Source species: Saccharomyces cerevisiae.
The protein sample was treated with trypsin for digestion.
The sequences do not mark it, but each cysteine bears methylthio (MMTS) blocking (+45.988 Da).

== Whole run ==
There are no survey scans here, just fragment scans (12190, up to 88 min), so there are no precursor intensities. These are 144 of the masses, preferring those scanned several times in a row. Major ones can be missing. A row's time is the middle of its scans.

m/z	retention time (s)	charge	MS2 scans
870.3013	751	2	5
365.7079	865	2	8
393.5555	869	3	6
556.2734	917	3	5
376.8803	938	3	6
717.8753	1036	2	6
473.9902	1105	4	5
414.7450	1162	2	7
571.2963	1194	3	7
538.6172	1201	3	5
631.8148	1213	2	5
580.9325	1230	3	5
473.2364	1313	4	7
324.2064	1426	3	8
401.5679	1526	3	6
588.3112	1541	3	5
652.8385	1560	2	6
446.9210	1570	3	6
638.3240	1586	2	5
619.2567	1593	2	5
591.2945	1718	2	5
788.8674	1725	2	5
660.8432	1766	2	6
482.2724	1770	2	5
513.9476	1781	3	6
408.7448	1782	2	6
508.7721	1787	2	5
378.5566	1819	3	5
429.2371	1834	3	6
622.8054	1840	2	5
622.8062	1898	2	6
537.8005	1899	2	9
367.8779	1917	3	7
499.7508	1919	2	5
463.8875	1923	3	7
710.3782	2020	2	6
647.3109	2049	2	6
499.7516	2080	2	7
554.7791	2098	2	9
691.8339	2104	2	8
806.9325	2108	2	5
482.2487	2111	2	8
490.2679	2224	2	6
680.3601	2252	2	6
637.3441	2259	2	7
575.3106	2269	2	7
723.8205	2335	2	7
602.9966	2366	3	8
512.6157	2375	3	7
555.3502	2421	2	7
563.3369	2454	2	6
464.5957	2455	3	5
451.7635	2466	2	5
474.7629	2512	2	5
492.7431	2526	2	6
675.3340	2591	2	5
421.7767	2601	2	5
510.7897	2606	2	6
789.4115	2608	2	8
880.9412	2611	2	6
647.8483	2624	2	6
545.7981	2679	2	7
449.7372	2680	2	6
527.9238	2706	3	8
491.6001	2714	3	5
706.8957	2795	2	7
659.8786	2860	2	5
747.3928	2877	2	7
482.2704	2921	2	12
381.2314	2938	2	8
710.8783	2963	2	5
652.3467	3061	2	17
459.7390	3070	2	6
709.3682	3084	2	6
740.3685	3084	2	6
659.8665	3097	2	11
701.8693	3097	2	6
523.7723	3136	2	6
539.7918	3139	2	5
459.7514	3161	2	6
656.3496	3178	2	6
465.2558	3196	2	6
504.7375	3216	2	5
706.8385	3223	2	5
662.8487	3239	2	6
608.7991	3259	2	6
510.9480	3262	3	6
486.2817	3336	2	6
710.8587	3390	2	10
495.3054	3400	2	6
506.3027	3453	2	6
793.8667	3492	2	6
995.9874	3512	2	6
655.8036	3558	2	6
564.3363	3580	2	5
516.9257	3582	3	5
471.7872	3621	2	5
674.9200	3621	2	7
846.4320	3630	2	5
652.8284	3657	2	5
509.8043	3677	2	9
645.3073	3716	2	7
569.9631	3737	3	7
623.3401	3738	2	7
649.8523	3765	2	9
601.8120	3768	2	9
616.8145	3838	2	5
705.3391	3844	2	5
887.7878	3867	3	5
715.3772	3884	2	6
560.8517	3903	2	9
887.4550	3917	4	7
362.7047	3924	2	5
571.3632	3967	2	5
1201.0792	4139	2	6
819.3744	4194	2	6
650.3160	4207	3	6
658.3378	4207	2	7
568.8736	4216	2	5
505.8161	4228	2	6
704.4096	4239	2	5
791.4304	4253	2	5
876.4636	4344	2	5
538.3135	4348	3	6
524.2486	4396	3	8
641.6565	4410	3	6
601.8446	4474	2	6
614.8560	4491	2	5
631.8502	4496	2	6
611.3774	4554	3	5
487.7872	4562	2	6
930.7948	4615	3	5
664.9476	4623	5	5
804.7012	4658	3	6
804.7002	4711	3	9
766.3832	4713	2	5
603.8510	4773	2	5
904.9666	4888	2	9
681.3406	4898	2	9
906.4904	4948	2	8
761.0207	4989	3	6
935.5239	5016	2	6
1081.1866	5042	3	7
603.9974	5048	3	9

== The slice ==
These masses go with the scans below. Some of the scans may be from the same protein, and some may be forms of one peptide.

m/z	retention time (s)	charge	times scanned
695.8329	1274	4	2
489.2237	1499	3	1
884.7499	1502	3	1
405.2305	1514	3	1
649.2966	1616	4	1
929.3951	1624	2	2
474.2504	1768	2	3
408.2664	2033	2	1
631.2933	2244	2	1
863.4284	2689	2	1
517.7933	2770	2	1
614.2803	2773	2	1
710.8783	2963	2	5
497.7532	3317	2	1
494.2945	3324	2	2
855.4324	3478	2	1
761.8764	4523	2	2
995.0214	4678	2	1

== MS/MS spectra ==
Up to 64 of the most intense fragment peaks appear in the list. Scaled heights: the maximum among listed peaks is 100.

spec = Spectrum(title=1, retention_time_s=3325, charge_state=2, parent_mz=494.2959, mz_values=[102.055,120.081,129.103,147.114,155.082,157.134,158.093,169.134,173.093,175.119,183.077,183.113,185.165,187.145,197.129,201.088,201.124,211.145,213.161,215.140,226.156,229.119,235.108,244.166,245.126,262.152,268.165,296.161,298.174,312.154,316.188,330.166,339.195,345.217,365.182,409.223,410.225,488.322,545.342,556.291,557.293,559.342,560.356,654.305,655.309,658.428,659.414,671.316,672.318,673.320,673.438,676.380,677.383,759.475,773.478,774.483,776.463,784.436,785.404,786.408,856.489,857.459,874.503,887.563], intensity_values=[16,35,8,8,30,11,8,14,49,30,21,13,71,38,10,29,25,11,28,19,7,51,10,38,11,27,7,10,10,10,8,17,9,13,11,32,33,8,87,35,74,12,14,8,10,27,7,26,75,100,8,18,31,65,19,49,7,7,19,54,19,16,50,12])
Marked peaks:
175.119 → y_1 +R
488.322 → y_4 +SLL
545.342 → y_5 +G
658.428 → y_6 +L
759.475 → y_7 +T
874.503 → y_8 +D
229.119 → b_2 +ID
330.166 → b_3 +T
158.093 → y_1-NH3
856.489 → y_8-H2O
312.154 → b_3-H2O
201.124 → a_2
Suggested sequence: IDTLGSLLR
Assignment confidence: very high
Source protein: Protein disulfide-isomerase MPD1 (MPD1, Q12404)

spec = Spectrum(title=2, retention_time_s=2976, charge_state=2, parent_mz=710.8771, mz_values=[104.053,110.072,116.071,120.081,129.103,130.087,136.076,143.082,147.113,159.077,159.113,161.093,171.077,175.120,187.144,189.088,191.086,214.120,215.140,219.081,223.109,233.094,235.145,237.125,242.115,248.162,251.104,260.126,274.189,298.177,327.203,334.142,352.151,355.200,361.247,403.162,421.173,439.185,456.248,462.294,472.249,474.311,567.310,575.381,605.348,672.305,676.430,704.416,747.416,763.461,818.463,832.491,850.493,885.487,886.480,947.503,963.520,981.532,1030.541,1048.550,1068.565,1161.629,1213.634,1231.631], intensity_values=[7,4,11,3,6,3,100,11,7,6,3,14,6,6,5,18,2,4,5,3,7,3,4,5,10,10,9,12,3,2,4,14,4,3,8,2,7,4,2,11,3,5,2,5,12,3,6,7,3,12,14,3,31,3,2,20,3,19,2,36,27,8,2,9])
Marked peaks:
175.120 → y_1 +R
274.189 → y_2 +V
474.311 → y_4 +TV
605.348 → y_5 +M
704.416 → y_6 +V
818.463 → y_7 +N
947.503 → y_8 +E
1048.550 → y_9 +T
1161.629 → y_10 +L
159.077 → b_2 +TG
260.126 → b_3 +T
1030.541 → y_9-H2O
242.115 → b_3-H2O
355.200 → b_4-H2O
456.248 → b_5-H2O
104.053 → immonium M
Suggested sequence: TGTLTENVMTVVR
Assignment confidence: very high
Source protein: Calcium-transporting ATPase 2 (PMC1, P38929)

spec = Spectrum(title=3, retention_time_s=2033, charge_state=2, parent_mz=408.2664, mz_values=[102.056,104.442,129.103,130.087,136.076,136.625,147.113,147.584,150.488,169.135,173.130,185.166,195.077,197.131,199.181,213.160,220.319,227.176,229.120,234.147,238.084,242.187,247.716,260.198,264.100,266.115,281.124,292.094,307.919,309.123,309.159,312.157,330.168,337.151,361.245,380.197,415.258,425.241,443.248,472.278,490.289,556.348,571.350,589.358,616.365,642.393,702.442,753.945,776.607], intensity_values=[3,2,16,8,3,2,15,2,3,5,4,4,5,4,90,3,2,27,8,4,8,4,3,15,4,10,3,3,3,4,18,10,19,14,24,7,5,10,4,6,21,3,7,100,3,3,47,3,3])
Marked peaks:
147.113 → y_1 +K
260.198 → y_2 +L
361.245 → y_3 +T
490.289 → y_4 +E
589.358 → y_5 +V
702.442 → y_6 +L
227.176 → b_2 +LL
129.103 → y_1-H2O
130.087 → y_1-NH3
242.187 → y_2-H2O
472.278 → y_4-H2O
571.350 → y_5-H2O
199.181 → a_2
185.166 → int(LV-CO)
213.160 → int(LV)
229.120 → int(VE)
312.157 → int(VET-H2O)
330.168 → int(VET)
443.248 → int(LVET)
102.056 → immonium E
Suggested sequence: LLVETLK
Assignment confidence: very high
Source protein: Calcium-transporting ATPase 2 (PMC1, P38929)

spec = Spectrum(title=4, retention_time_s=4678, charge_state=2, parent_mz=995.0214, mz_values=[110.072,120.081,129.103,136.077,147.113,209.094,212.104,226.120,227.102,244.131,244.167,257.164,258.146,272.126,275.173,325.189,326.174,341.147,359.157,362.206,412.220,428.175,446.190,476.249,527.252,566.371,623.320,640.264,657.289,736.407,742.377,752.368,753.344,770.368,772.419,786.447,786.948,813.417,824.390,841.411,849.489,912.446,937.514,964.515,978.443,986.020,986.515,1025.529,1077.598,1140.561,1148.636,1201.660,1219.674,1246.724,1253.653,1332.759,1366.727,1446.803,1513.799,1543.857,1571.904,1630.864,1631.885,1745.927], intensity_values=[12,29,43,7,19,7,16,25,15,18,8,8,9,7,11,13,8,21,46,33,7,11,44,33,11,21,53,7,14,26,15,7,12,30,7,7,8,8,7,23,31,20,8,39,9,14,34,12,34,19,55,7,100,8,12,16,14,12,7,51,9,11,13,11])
Marked peaks:
147.113 → y_1 +K
275.173 → y_2 +Q
362.206 → y_3 +S
476.249 → y_4 +N
623.320 → y_5 +F
736.407 → y_6 +L
849.489 → y_7 +L
964.515 → y_8 +D
1077.598 → y_9 +L
1148.636 → y_10 +A
1219.674 → y_11 +A
1332.759 → y_12 +I
1446.803 → y_13 +N
1543.857 → y_14 +P
1745.927 → y_16 +DS
937.514 → y_17 2+ +K
244.131 → b_2 +DK
359.157 → b_3 +D
446.190 → b_4 +S
657.289 → b_6 +PN
770.368 → b_7 +I
841.411 → b_8 +A
912.446 → b_9 +A
1025.529 → b_10 +L
1140.561 → b_11 +D
1253.653 → b_12 +L
1366.727 → b_13 +L
1513.799 → b_14 +F
129.103 → y_1-H2O
257.164 → y_2-H2O
258.146 → y_2-NH3
1201.660 → y_11-H2O
226.120 → b_2-H2O
227.102 → b_2-NH3
341.147 → b_3-H2O
428.175 → b_4-H2O
640.264 → b_6-NH3
752.368 → b_7-H2O
753.344 → b_7-NH3
824.390 → b_8-NH3
742.377 → a_7
813.417 → a_8
986.020 → prec-H2O 2+
986.515 → prec-NH3 2+
212.104 → int(PN)
325.189 → int(PNI)
412.220 → int(SPNI)
120.081 → immonium F
Suggested sequence: DKDSPNIAALDLLFNSQK
Assignment confidence: very high
Source protein: Calcium-transporting ATPase 2 (PMC1, P38929)

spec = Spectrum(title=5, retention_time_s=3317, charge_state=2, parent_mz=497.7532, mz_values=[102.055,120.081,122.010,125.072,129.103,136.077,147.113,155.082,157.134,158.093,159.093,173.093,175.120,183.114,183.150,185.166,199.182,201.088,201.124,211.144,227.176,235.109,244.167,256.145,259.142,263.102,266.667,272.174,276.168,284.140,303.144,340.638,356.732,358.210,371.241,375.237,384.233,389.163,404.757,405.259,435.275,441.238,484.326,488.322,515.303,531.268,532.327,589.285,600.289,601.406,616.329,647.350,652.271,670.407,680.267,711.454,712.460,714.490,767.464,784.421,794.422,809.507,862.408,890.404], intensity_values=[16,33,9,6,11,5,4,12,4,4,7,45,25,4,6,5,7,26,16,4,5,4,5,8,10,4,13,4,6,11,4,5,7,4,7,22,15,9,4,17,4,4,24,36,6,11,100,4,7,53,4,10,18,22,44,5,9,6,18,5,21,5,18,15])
Marked peaks:
175.120 → y_1 +R
435.275 → y_3 +FI
532.327 → y_4 +P
266.667 → y_4 2+
647.350 → y_5 +D
794.422 → y_6 +F
201.088 → b_2 +AE
158.093 → y_1-NH3
515.303 → y_4-NH3
173.093 → a_2
102.055 → immonium E
120.081 → immonium F
Suggested sequence: AEFDPFIR
Assignment confidence: very high
Source protein: Leucine aminopeptidase 2 (LAP2, Q10740)

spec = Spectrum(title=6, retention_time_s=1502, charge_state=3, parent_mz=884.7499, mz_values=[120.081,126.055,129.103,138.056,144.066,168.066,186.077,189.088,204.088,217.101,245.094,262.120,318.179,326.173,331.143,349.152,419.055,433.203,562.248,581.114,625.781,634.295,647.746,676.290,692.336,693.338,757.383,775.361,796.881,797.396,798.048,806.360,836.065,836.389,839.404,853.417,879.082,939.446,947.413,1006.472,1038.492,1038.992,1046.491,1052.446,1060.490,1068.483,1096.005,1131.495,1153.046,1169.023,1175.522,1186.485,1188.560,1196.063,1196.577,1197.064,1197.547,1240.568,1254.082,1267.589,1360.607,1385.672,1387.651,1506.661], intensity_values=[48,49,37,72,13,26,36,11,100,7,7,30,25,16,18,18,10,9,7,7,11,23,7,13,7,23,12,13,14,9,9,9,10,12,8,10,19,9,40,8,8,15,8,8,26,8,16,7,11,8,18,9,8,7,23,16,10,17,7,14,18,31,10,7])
Marked peaks:
318.179 → y_3 +GNK
433.203 → y_4 +D
562.248 → y_5 +E
676.290 → y_6 +N
775.361 → y_7 +V
947.413 → y_9 +GD
1060.490 → y_10 +I
1175.522 → y_11 +D
1385.672 → y_13 +PL
693.338 → y_13 2+
757.383 → y_14 2+ +K
1038.492 → y_19 2+
1096.005 → y_20 2+ +D
1196.063 → y_22 2+ +SI
262.120 → b_2 +FN
349.152 → b_3 +S
1052.446 → b_9
1267.589 → b_11 +SK
634.295 → b_11 2+
796.881 → b_14 2+ +PLD
853.417 → b_15 2+ +I
939.446 → b_17 2+ +GD
129.103 → y_1-H2O
245.094 → b_2-NH3
331.143 → b_3-H2O
625.781 → b_11-NH3 2+
879.082 → prec-NH3 3+
326.173 → int(PLD)
120.081 → immonium F
1038.992 → y_19 2+ isotope
Suggested sequence: FNSIDSHNHSKPLDIGDVNEDGNK
Assignment confidence: very high
Source protein: Calcium-transporting ATPase 2 (PMC1, P38929)

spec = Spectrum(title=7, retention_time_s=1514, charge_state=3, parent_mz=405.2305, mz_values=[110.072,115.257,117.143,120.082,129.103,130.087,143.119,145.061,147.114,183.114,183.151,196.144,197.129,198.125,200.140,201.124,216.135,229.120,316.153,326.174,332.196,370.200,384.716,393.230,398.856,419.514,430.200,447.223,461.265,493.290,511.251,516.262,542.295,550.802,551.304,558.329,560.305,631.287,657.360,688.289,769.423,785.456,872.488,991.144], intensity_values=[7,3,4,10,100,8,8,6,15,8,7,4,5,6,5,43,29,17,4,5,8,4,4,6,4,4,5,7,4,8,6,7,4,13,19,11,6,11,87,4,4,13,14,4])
Marked peaks:
147.114 → y_1 +K
332.196 → y_3 +NA
447.223 → y_4 +D
560.305 → y_5 +I
657.360 → y_6 +P
785.456 → y_7 +K
393.230 → y_7 2+
872.488 → y_8 +S
493.290 → y_9 2+ +L
550.802 → y_10 2+ +D
229.120 → b_2 +ID
129.103 → y_1-H2O
130.087 → y_1-NH3
200.140 → y_2-H2O
430.200 → y_4-NH3
542.295 → y_5-H2O
384.716 → y_7-NH3 2+
201.124 → a_2
198.125 → int(SK-H2O)
216.135 → int(SK)
316.153 → int(DLS)
326.174 → int(PID)
511.251 → int(PIDNA)
Suggested sequence: IDLSKPIDNAK
Assignment confidence: very high
Source protein: Protein disulfide-isomerase MPD1 (MPD1, Q12404)

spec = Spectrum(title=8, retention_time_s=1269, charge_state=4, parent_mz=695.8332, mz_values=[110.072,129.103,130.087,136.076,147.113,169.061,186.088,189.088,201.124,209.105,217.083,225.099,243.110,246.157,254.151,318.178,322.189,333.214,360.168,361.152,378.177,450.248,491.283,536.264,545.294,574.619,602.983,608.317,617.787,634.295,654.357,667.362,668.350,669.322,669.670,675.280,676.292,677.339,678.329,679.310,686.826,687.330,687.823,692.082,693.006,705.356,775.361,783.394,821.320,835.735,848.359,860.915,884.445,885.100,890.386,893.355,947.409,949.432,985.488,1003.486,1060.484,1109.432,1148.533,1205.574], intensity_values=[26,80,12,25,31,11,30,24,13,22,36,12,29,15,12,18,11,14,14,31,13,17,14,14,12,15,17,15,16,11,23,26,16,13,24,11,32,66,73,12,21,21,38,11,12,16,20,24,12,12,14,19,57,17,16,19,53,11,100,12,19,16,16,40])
Relative to scan 6, this peptide measures about 128.08 Da heavier. Recurring here: scan 6's y_3, y_6, y_7, y_9 and y_10. Shifted by that mass, divided by the ion's charge: that scan's b_14 2+ to 860.915 (b_15 2+ here), b_17 2+ to 1003.486 (b_18 2+ here).
Marked peaks:
147.113 → y_1 +K
318.178 → y_3 +GN
676.292 → y_6 +NED
775.361 → y_7 +V
890.386 → y_8 +D
947.409 → y_9 +G
1060.484 → y_10 +I
835.735 → y_23 3+
705.356 → b_6
634.295 → b_11 2+
860.915 → b_15 2+
1003.486 → b_18 2+ +IGD
669.322 → b_18 3+
783.394 → b_21 3+ +VNE
129.103 → y_1-H2O
130.087 → y_1-NH3
450.248 → int(HSKP)
110.072 → immonium H
Suggested sequence: KFNSIDSHNHSKPLDIGDVNEDGNK
Assignment confidence: high
Source protein: Calcium-transporting ATPase 2 (PMC1, P38929)

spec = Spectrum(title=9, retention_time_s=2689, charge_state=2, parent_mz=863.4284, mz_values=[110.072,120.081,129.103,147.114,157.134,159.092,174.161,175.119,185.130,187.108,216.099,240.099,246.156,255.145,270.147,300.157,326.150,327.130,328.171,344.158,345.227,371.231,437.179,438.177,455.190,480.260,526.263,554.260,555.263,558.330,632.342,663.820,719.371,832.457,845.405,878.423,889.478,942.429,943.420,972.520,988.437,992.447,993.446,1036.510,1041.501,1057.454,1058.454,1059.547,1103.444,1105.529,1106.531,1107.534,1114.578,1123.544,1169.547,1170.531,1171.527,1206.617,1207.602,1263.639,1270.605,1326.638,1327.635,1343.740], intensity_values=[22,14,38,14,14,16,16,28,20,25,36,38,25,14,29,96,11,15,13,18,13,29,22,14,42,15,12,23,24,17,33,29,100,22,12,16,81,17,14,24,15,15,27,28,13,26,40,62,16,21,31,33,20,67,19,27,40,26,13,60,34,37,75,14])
Marked peaks:
175.119 → y_1 +R
246.156 → y_2 +A
345.227 → y_3 +V
632.342 → y_6 +GTE
719.371 → y_7 +S
832.457 → y_8 +I
889.478 → y_9 +G
1036.510 → y_10 +M(+15.99)
1123.544 → y_11 +S
1270.605 → y_12 +F
1327.635 → y_13 +G
185.130 → b_2 +LA
300.157 → b_3 +D
972.520 → y_10-CH4SO
1059.547 → y_11-CH4SO
1105.529 → y_11-H2O
1106.531 → y_11-NH3
1206.617 → y_12-CH4SO
1263.639 → y_13-CH4SO
157.134 → a_2
120.081 → immonium F
1107.534 → y_11-NH3 isotope
Suggested sequence: LADVGFSM(+15.99)GISGTEVAR
Assignment confidence: very high
Source protein: Calcium-transporting ATPase 2 (PMC1, P38929)

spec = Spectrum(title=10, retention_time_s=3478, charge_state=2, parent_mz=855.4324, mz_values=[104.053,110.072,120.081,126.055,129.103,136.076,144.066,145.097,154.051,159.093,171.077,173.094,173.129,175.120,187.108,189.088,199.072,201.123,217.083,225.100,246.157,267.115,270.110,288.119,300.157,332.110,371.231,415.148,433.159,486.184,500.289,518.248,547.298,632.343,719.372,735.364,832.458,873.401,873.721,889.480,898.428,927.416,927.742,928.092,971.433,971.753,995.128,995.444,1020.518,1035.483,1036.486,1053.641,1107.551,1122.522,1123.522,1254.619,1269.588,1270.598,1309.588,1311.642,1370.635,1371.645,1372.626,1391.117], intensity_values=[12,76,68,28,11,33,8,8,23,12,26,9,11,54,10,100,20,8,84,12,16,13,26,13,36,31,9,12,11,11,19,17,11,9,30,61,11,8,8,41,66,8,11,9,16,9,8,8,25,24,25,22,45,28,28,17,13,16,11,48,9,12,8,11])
Against scan 9, the neutral mass is about 15.99 Da lighter. The peaks in common include scan 9's b_3, y_1, y_2, y_6, y_7, y_8 and y_9. Moved by the same mass: scan 9's y_10 to 1020.518, y_11 to 1107.551, y_12 to 1254.619, y_13 to 1311.642.
Marked peaks:
175.120 → y_1 +R
246.157 → y_2 +A
632.343 → y_6
719.372 → y_7 +S
832.458 → y_8 +I
889.480 → y_9 +G
1020.518 → y_10 +M
1107.551 → y_11 +S
1254.619 → y_12 +F
1311.642 → y_13 +G
300.157 → b_3 +LAD
270.110 → int(GTE-H2O)
288.119 → int(GTE)
104.053 → immonium M
120.081 → immonium F
Suggested sequence: LADVGFSMGISGTEVAR
Assignment confidence: very high
Source protein: Calcium-transporting ATPase 2 (PMC1, P38929)

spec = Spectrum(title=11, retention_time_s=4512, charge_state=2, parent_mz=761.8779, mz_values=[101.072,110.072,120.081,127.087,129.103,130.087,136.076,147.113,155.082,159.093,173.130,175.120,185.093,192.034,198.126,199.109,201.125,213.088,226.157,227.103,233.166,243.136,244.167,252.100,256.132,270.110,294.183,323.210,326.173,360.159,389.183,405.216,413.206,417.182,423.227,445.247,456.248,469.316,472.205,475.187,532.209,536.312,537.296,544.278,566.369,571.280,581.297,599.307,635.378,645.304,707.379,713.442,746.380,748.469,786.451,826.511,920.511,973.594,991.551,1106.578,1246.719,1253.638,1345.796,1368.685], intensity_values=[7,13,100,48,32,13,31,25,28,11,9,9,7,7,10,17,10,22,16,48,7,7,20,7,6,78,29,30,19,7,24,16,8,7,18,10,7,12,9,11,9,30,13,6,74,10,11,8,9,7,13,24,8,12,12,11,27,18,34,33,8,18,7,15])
Marked peaks:
147.113 → y_1 +K
294.183 → y_2 +F
423.227 → y_3 +E
536.312 → y_4 +I
635.378 → y_5 +V
748.469 → y_6 +L
920.511 → y_8 +GD
991.551 → y_9 +A
1106.578 → y_10 +D
1253.638 → y_11 +F
1368.685 → y_12 +D
155.082 → b_2 +GP
270.110 → b_3 +D
417.182 → b_4 +F
532.209 → b_5 +D
129.103 → y_1-H2O
130.087 → y_1-NH3
405.216 → y_3-H2O
252.100 → b_3-H2O
127.087 → a_2
389.183 → a_4
185.093 → int(PD-CO)
213.088 → int(PD)
243.136 → int(IE)
360.159 → int(PDF)
475.187 → int(PDFD)
120.081 → immonium F
Suggested sequence: GPDFDAGDLVIEFK
Assignment confidence: very high
Source protein: DnaJ-related protein SCJ1 (SCJ1, P25303)

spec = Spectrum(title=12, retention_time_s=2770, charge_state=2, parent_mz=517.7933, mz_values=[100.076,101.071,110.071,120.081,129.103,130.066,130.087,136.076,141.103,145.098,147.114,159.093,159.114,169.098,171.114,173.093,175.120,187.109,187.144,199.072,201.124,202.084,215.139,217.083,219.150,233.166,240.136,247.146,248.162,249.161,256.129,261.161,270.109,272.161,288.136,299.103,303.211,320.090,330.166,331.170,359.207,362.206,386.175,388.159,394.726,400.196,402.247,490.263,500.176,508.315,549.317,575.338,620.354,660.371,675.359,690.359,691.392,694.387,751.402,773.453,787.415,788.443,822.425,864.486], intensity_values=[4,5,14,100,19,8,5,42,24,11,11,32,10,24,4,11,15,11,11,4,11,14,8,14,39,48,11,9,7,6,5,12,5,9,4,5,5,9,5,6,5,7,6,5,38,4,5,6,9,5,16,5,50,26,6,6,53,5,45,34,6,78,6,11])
Marked peaks:
175.120 → y_1 +R
402.247 → y_3 +VQ
549.317 → y_4 +F
620.354 → y_5 +A
691.392 → y_6 +A
788.443 → y_7 +P
394.726 → y_7 2+
247.146 → b_2 +VF
219.150 → a_2
240.136 → int(PAA)
101.071 → immonium Q
120.081 → immonium F
Suggested sequence: VFPAAFVQR
Assignment confidence: very high
Source protein: Calcium-transporting ATPase 2 (PMC1, P38929)

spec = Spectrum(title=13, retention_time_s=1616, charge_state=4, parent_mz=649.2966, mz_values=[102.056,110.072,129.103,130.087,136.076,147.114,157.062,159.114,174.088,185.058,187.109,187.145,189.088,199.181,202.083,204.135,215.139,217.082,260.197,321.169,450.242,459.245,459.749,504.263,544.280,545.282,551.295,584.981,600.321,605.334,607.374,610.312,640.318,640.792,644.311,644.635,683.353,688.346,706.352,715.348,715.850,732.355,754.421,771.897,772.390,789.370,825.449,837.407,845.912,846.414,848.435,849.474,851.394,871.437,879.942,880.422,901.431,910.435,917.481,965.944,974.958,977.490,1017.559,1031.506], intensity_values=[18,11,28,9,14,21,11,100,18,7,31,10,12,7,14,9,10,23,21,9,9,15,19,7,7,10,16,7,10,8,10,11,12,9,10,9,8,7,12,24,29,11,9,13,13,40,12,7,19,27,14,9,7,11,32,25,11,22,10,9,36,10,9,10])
Marked peaks:
147.114 → y_1 +K
260.197 → y_2 +I
504.263 → y_4 +DE
977.490 → y_8
610.312 → y_10 2+ +NK
732.355 → y_12 2+ +ED
789.370 → y_13 2+ +N
845.912 → y_14 2+ +I
910.435 → y_15 2+ +E
974.958 → y_16 2+ +E
1031.506 → y_17 2+ +L
202.083 → b_2 +NS
129.103 → y_1-H2O
130.087 → y_1-NH3
544.280 → y_9-H2O 2+
837.407 → y_14-NH3 2+
901.431 → y_15-H2O 2+
965.944 → y_16-H2O 2+
185.058 → b_2-NH3
174.088 → a_2
102.056 → immonium E
846.414 → y_14 2+ isotope
Suggested sequence: NSDDTLEEINEDNKKETDDEIK
Assignment confidence: very high
Source protein: Calcium-transporting ATPase 2 (PMC1, P38929)

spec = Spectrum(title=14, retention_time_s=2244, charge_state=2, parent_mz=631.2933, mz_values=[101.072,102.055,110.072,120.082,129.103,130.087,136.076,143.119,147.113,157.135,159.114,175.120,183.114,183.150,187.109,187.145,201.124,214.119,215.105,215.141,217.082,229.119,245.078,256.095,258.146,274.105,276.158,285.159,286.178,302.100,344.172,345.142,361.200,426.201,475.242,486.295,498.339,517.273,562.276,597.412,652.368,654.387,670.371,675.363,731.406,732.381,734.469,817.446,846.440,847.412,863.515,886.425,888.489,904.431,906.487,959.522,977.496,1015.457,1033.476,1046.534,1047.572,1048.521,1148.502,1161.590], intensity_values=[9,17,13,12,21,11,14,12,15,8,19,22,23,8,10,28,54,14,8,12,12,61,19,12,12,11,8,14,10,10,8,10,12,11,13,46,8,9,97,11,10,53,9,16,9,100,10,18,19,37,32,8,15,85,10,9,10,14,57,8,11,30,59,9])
Marked peaks:
175.120 → y_1 +R
361.200 → y_2 +W
475.242 → y_3 +N
562.276 → y_4 +S
675.363 → y_5 +I
732.381 → y_6 +G
847.412 → y_7 +D
904.431 → y_8 +G
1033.476 → y_9 +E
1148.502 → y_10 +D
229.119 → b_2 +LD
344.172 → y_2-NH3
886.425 → y_8-H2O
1015.457 → y_9-H2O
201.124 → a_2
217.082 → int(DE-CO)
245.078 → int(DE)
258.146 → int(GIS)
302.100 → int(DEG)
102.055 → immonium E
Suggested sequence: LDEGDGISNWR
Assignment confidence: very high
Source protein: Calcium-transporting ATPase 2 (PMC1, P38929)

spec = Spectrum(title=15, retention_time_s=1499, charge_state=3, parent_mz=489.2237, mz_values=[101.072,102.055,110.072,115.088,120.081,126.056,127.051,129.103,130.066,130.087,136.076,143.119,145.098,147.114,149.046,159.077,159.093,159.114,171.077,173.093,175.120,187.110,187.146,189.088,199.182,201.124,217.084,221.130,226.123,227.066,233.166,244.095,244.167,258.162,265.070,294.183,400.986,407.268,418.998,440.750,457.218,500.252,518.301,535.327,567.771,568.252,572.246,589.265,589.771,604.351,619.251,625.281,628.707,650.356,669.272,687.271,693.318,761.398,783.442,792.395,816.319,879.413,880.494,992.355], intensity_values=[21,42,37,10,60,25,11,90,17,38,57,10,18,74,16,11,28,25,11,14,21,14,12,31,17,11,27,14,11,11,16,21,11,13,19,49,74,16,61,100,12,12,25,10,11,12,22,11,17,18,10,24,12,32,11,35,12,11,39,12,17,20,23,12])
Marked peaks:
147.114 → y_1 +K
294.183 → y_2 +F
407.268 → y_3 +L
535.327 → y_4 +Q
650.356 → y_5 +D
457.218 → b_4
572.246 → b_5 +D
687.271 → b_6 +D
816.319 → b_7 +E
129.103 → y_1-H2O
130.087 → y_1-NH3
518.301 → y_4-NH3
101.072 → immonium Q
102.055 → immonium E
120.081 → immonium F
Suggested sequence: GNREDDEDQLFK
Assignment confidence: very high
Source protein: Calcium-transporting ATPase 2 (PMC1, P38929)

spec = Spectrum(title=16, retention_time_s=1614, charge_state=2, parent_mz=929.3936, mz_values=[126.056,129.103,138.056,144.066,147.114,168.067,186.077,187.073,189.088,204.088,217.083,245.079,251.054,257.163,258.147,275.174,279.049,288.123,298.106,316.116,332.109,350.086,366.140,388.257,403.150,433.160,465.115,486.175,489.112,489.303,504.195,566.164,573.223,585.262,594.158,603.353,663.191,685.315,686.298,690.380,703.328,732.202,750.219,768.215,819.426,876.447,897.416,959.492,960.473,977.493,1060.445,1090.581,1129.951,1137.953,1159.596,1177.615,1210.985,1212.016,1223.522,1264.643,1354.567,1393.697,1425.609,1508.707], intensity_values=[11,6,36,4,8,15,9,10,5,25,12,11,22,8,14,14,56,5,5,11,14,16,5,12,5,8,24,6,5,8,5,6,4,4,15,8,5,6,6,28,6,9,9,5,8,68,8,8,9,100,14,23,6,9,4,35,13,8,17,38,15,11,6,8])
Marked peaks:
147.114 → y_1 +K
275.174 → y_2 +Q
388.257 → y_3 +I
489.303 → y_4 +T
603.353 → y_5 +N
690.380 → y_6 +S
819.426 → y_7 +E
876.447 → y_8 +G
977.493 → y_9 +T
1090.581 → y_10 +I
1177.615 → y_11 +S
1264.643 → y_12 +S
1393.697 → y_13 +E
1508.707 → y_14 +D
279.049 → b_2 +CE
350.086 → b_3 +A
465.115 → b_4 +D
594.158 → b_5 +E
768.215 → b_7 +SS
129.103 → y_1-H2O
257.163 → y_2-H2O
258.147 → y_2-NH3
959.492 → y_9-H2O
960.473 → y_9-NH3
1159.596 → y_11-H2O
750.219 → b_7-H2O
251.054 → a_2
566.164 → a_5
187.073 → int(AD)
189.088 → int(ES-CO)
217.083 → int(ES)
245.079 → int(DE)
288.123 → int(TGE)
298.106 → int(EAD-H2O)
316.116 → int(EAD)
332.109 → int(DES)
403.150 → int(ADES)
Suggested sequence: CEADESSITGESNTIQK
Assignment confidence: very high
Source protein: Calcium-transporting ATPase 2 (PMC1, P38929)

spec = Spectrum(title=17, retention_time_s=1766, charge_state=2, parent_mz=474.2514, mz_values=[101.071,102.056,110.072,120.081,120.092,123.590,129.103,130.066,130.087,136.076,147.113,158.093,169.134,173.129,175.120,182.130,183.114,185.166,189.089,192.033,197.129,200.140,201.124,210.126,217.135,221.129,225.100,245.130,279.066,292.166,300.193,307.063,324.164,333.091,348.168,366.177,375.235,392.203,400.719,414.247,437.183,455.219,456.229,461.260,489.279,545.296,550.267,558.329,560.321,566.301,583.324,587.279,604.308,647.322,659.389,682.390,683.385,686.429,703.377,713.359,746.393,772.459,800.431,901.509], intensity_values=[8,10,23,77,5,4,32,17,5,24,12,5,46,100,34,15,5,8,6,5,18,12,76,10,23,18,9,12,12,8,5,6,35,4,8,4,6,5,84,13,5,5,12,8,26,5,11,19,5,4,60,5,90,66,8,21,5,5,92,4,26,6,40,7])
Marked peaks:
175.120 → y_1 +R
375.235 → y_3 +SL
489.279 → y_4 +N
604.308 → y_5 +D
703.377 → y_6 +V
800.431 → y_7 +P
400.719 → y_7 2+
245.130 → b_2 +FP
158.093 → y_1-NH3
587.279 → y_5-NH3
392.203 → y_7-NH3 2+
217.135 → a_2
120.081 → immonium F
Suggested sequence: FPVDNSLR
Assignment confidence: very high
Source protein: Calcium-transporting ATPase 2 (PMC1, P38929)

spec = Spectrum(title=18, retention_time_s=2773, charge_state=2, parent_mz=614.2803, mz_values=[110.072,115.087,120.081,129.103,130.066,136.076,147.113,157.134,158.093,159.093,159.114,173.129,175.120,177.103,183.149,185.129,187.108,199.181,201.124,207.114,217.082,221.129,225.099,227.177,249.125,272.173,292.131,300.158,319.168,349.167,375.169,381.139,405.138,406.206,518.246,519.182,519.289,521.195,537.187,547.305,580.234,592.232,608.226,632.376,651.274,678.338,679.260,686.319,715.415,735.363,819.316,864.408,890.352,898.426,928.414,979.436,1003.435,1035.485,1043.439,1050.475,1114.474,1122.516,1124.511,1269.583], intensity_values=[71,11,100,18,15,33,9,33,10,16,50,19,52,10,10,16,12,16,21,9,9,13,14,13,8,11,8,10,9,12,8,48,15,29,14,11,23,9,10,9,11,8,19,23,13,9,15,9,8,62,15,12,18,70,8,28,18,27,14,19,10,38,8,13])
Marked peaks:
175.120 → y_1 +R
319.168 → y_3 +GS
406.206 → y_4 +S
519.289 → y_5 +I
632.376 → y_6 +L
928.414 → y_8 +CM(+15.99)
1043.439 → y_9 +D
1114.474 → y_10 +A
185.129 → b_2 +IA
300.158 → b_3 +D
158.093 → y_1-NH3
715.415 → y_7-CH4SO
864.408 → y_8-CH4SO
979.436 → y_9-CH4SO
1050.475 → y_10-CH4SO
157.134 → a_2
Suggested sequence: IADCM(+15.99)LISGSR
Assignment confidence: very high
Source protein: Calcium-transporting ATPase 2 (PMC1, P38929)

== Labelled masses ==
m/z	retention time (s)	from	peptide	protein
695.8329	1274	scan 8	KFNSIDSHNHSKPLDIGDVNEDGNK	PMC1
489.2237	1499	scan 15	GNREDDEDQLFK	PMC1
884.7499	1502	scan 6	FNSIDSHNHSKPLDIGDVNEDGNK	PMC1
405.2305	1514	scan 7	IDLSKPIDNAK	MPD1
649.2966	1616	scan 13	NSDDTLEEINEDNKKETDDEIK	PMC1
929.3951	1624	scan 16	CEADESSITGESNTIQK	PMC1
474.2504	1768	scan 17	FPVDNSLR	PMC1
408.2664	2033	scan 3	LLVETLK	PMC1
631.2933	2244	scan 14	LDEGDGISNWR	PMC1
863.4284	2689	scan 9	LADVGFSM(+15.99)GISGTEVAR	PMC1
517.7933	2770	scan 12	VFPAAFVQR	PMC1
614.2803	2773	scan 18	IADCM(+15.99)LISGSR	PMC1
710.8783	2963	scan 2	TGTLTENVMTVVR	PMC1
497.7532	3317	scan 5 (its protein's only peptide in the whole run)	AEFDPFIR	LAP2 (rests on one peptide)
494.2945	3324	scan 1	IDTLGSLLR	MPD1
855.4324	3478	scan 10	LADVGFSMGISGTEVAR	PMC1
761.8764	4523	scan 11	GPDFDAGDLVIEFK	SCJ1
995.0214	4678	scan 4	DKDSPNIAALDLLFNSQK	PMC1

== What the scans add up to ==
- Scans 1 and 7: 2 peptides of Protein disulfide-isomerase MPD1 (MPD1, Q12404). These scans cover residues 115-125 and 163-171 of its 318 residues.
- Scans 2, 3, 4, 6, 8, 9, 10, 12, 13, 14, 15, 16, 17 and 18: 13 peptides of Calcium-transporting ATPase 2 (PMC1, P38929). These scans cover residues 235-259, 263-298, 447-459, 548-559, 658-679, 709-726, 824-830, 851-867, 1038-1048 and 1128-1136 of its 1173 residues.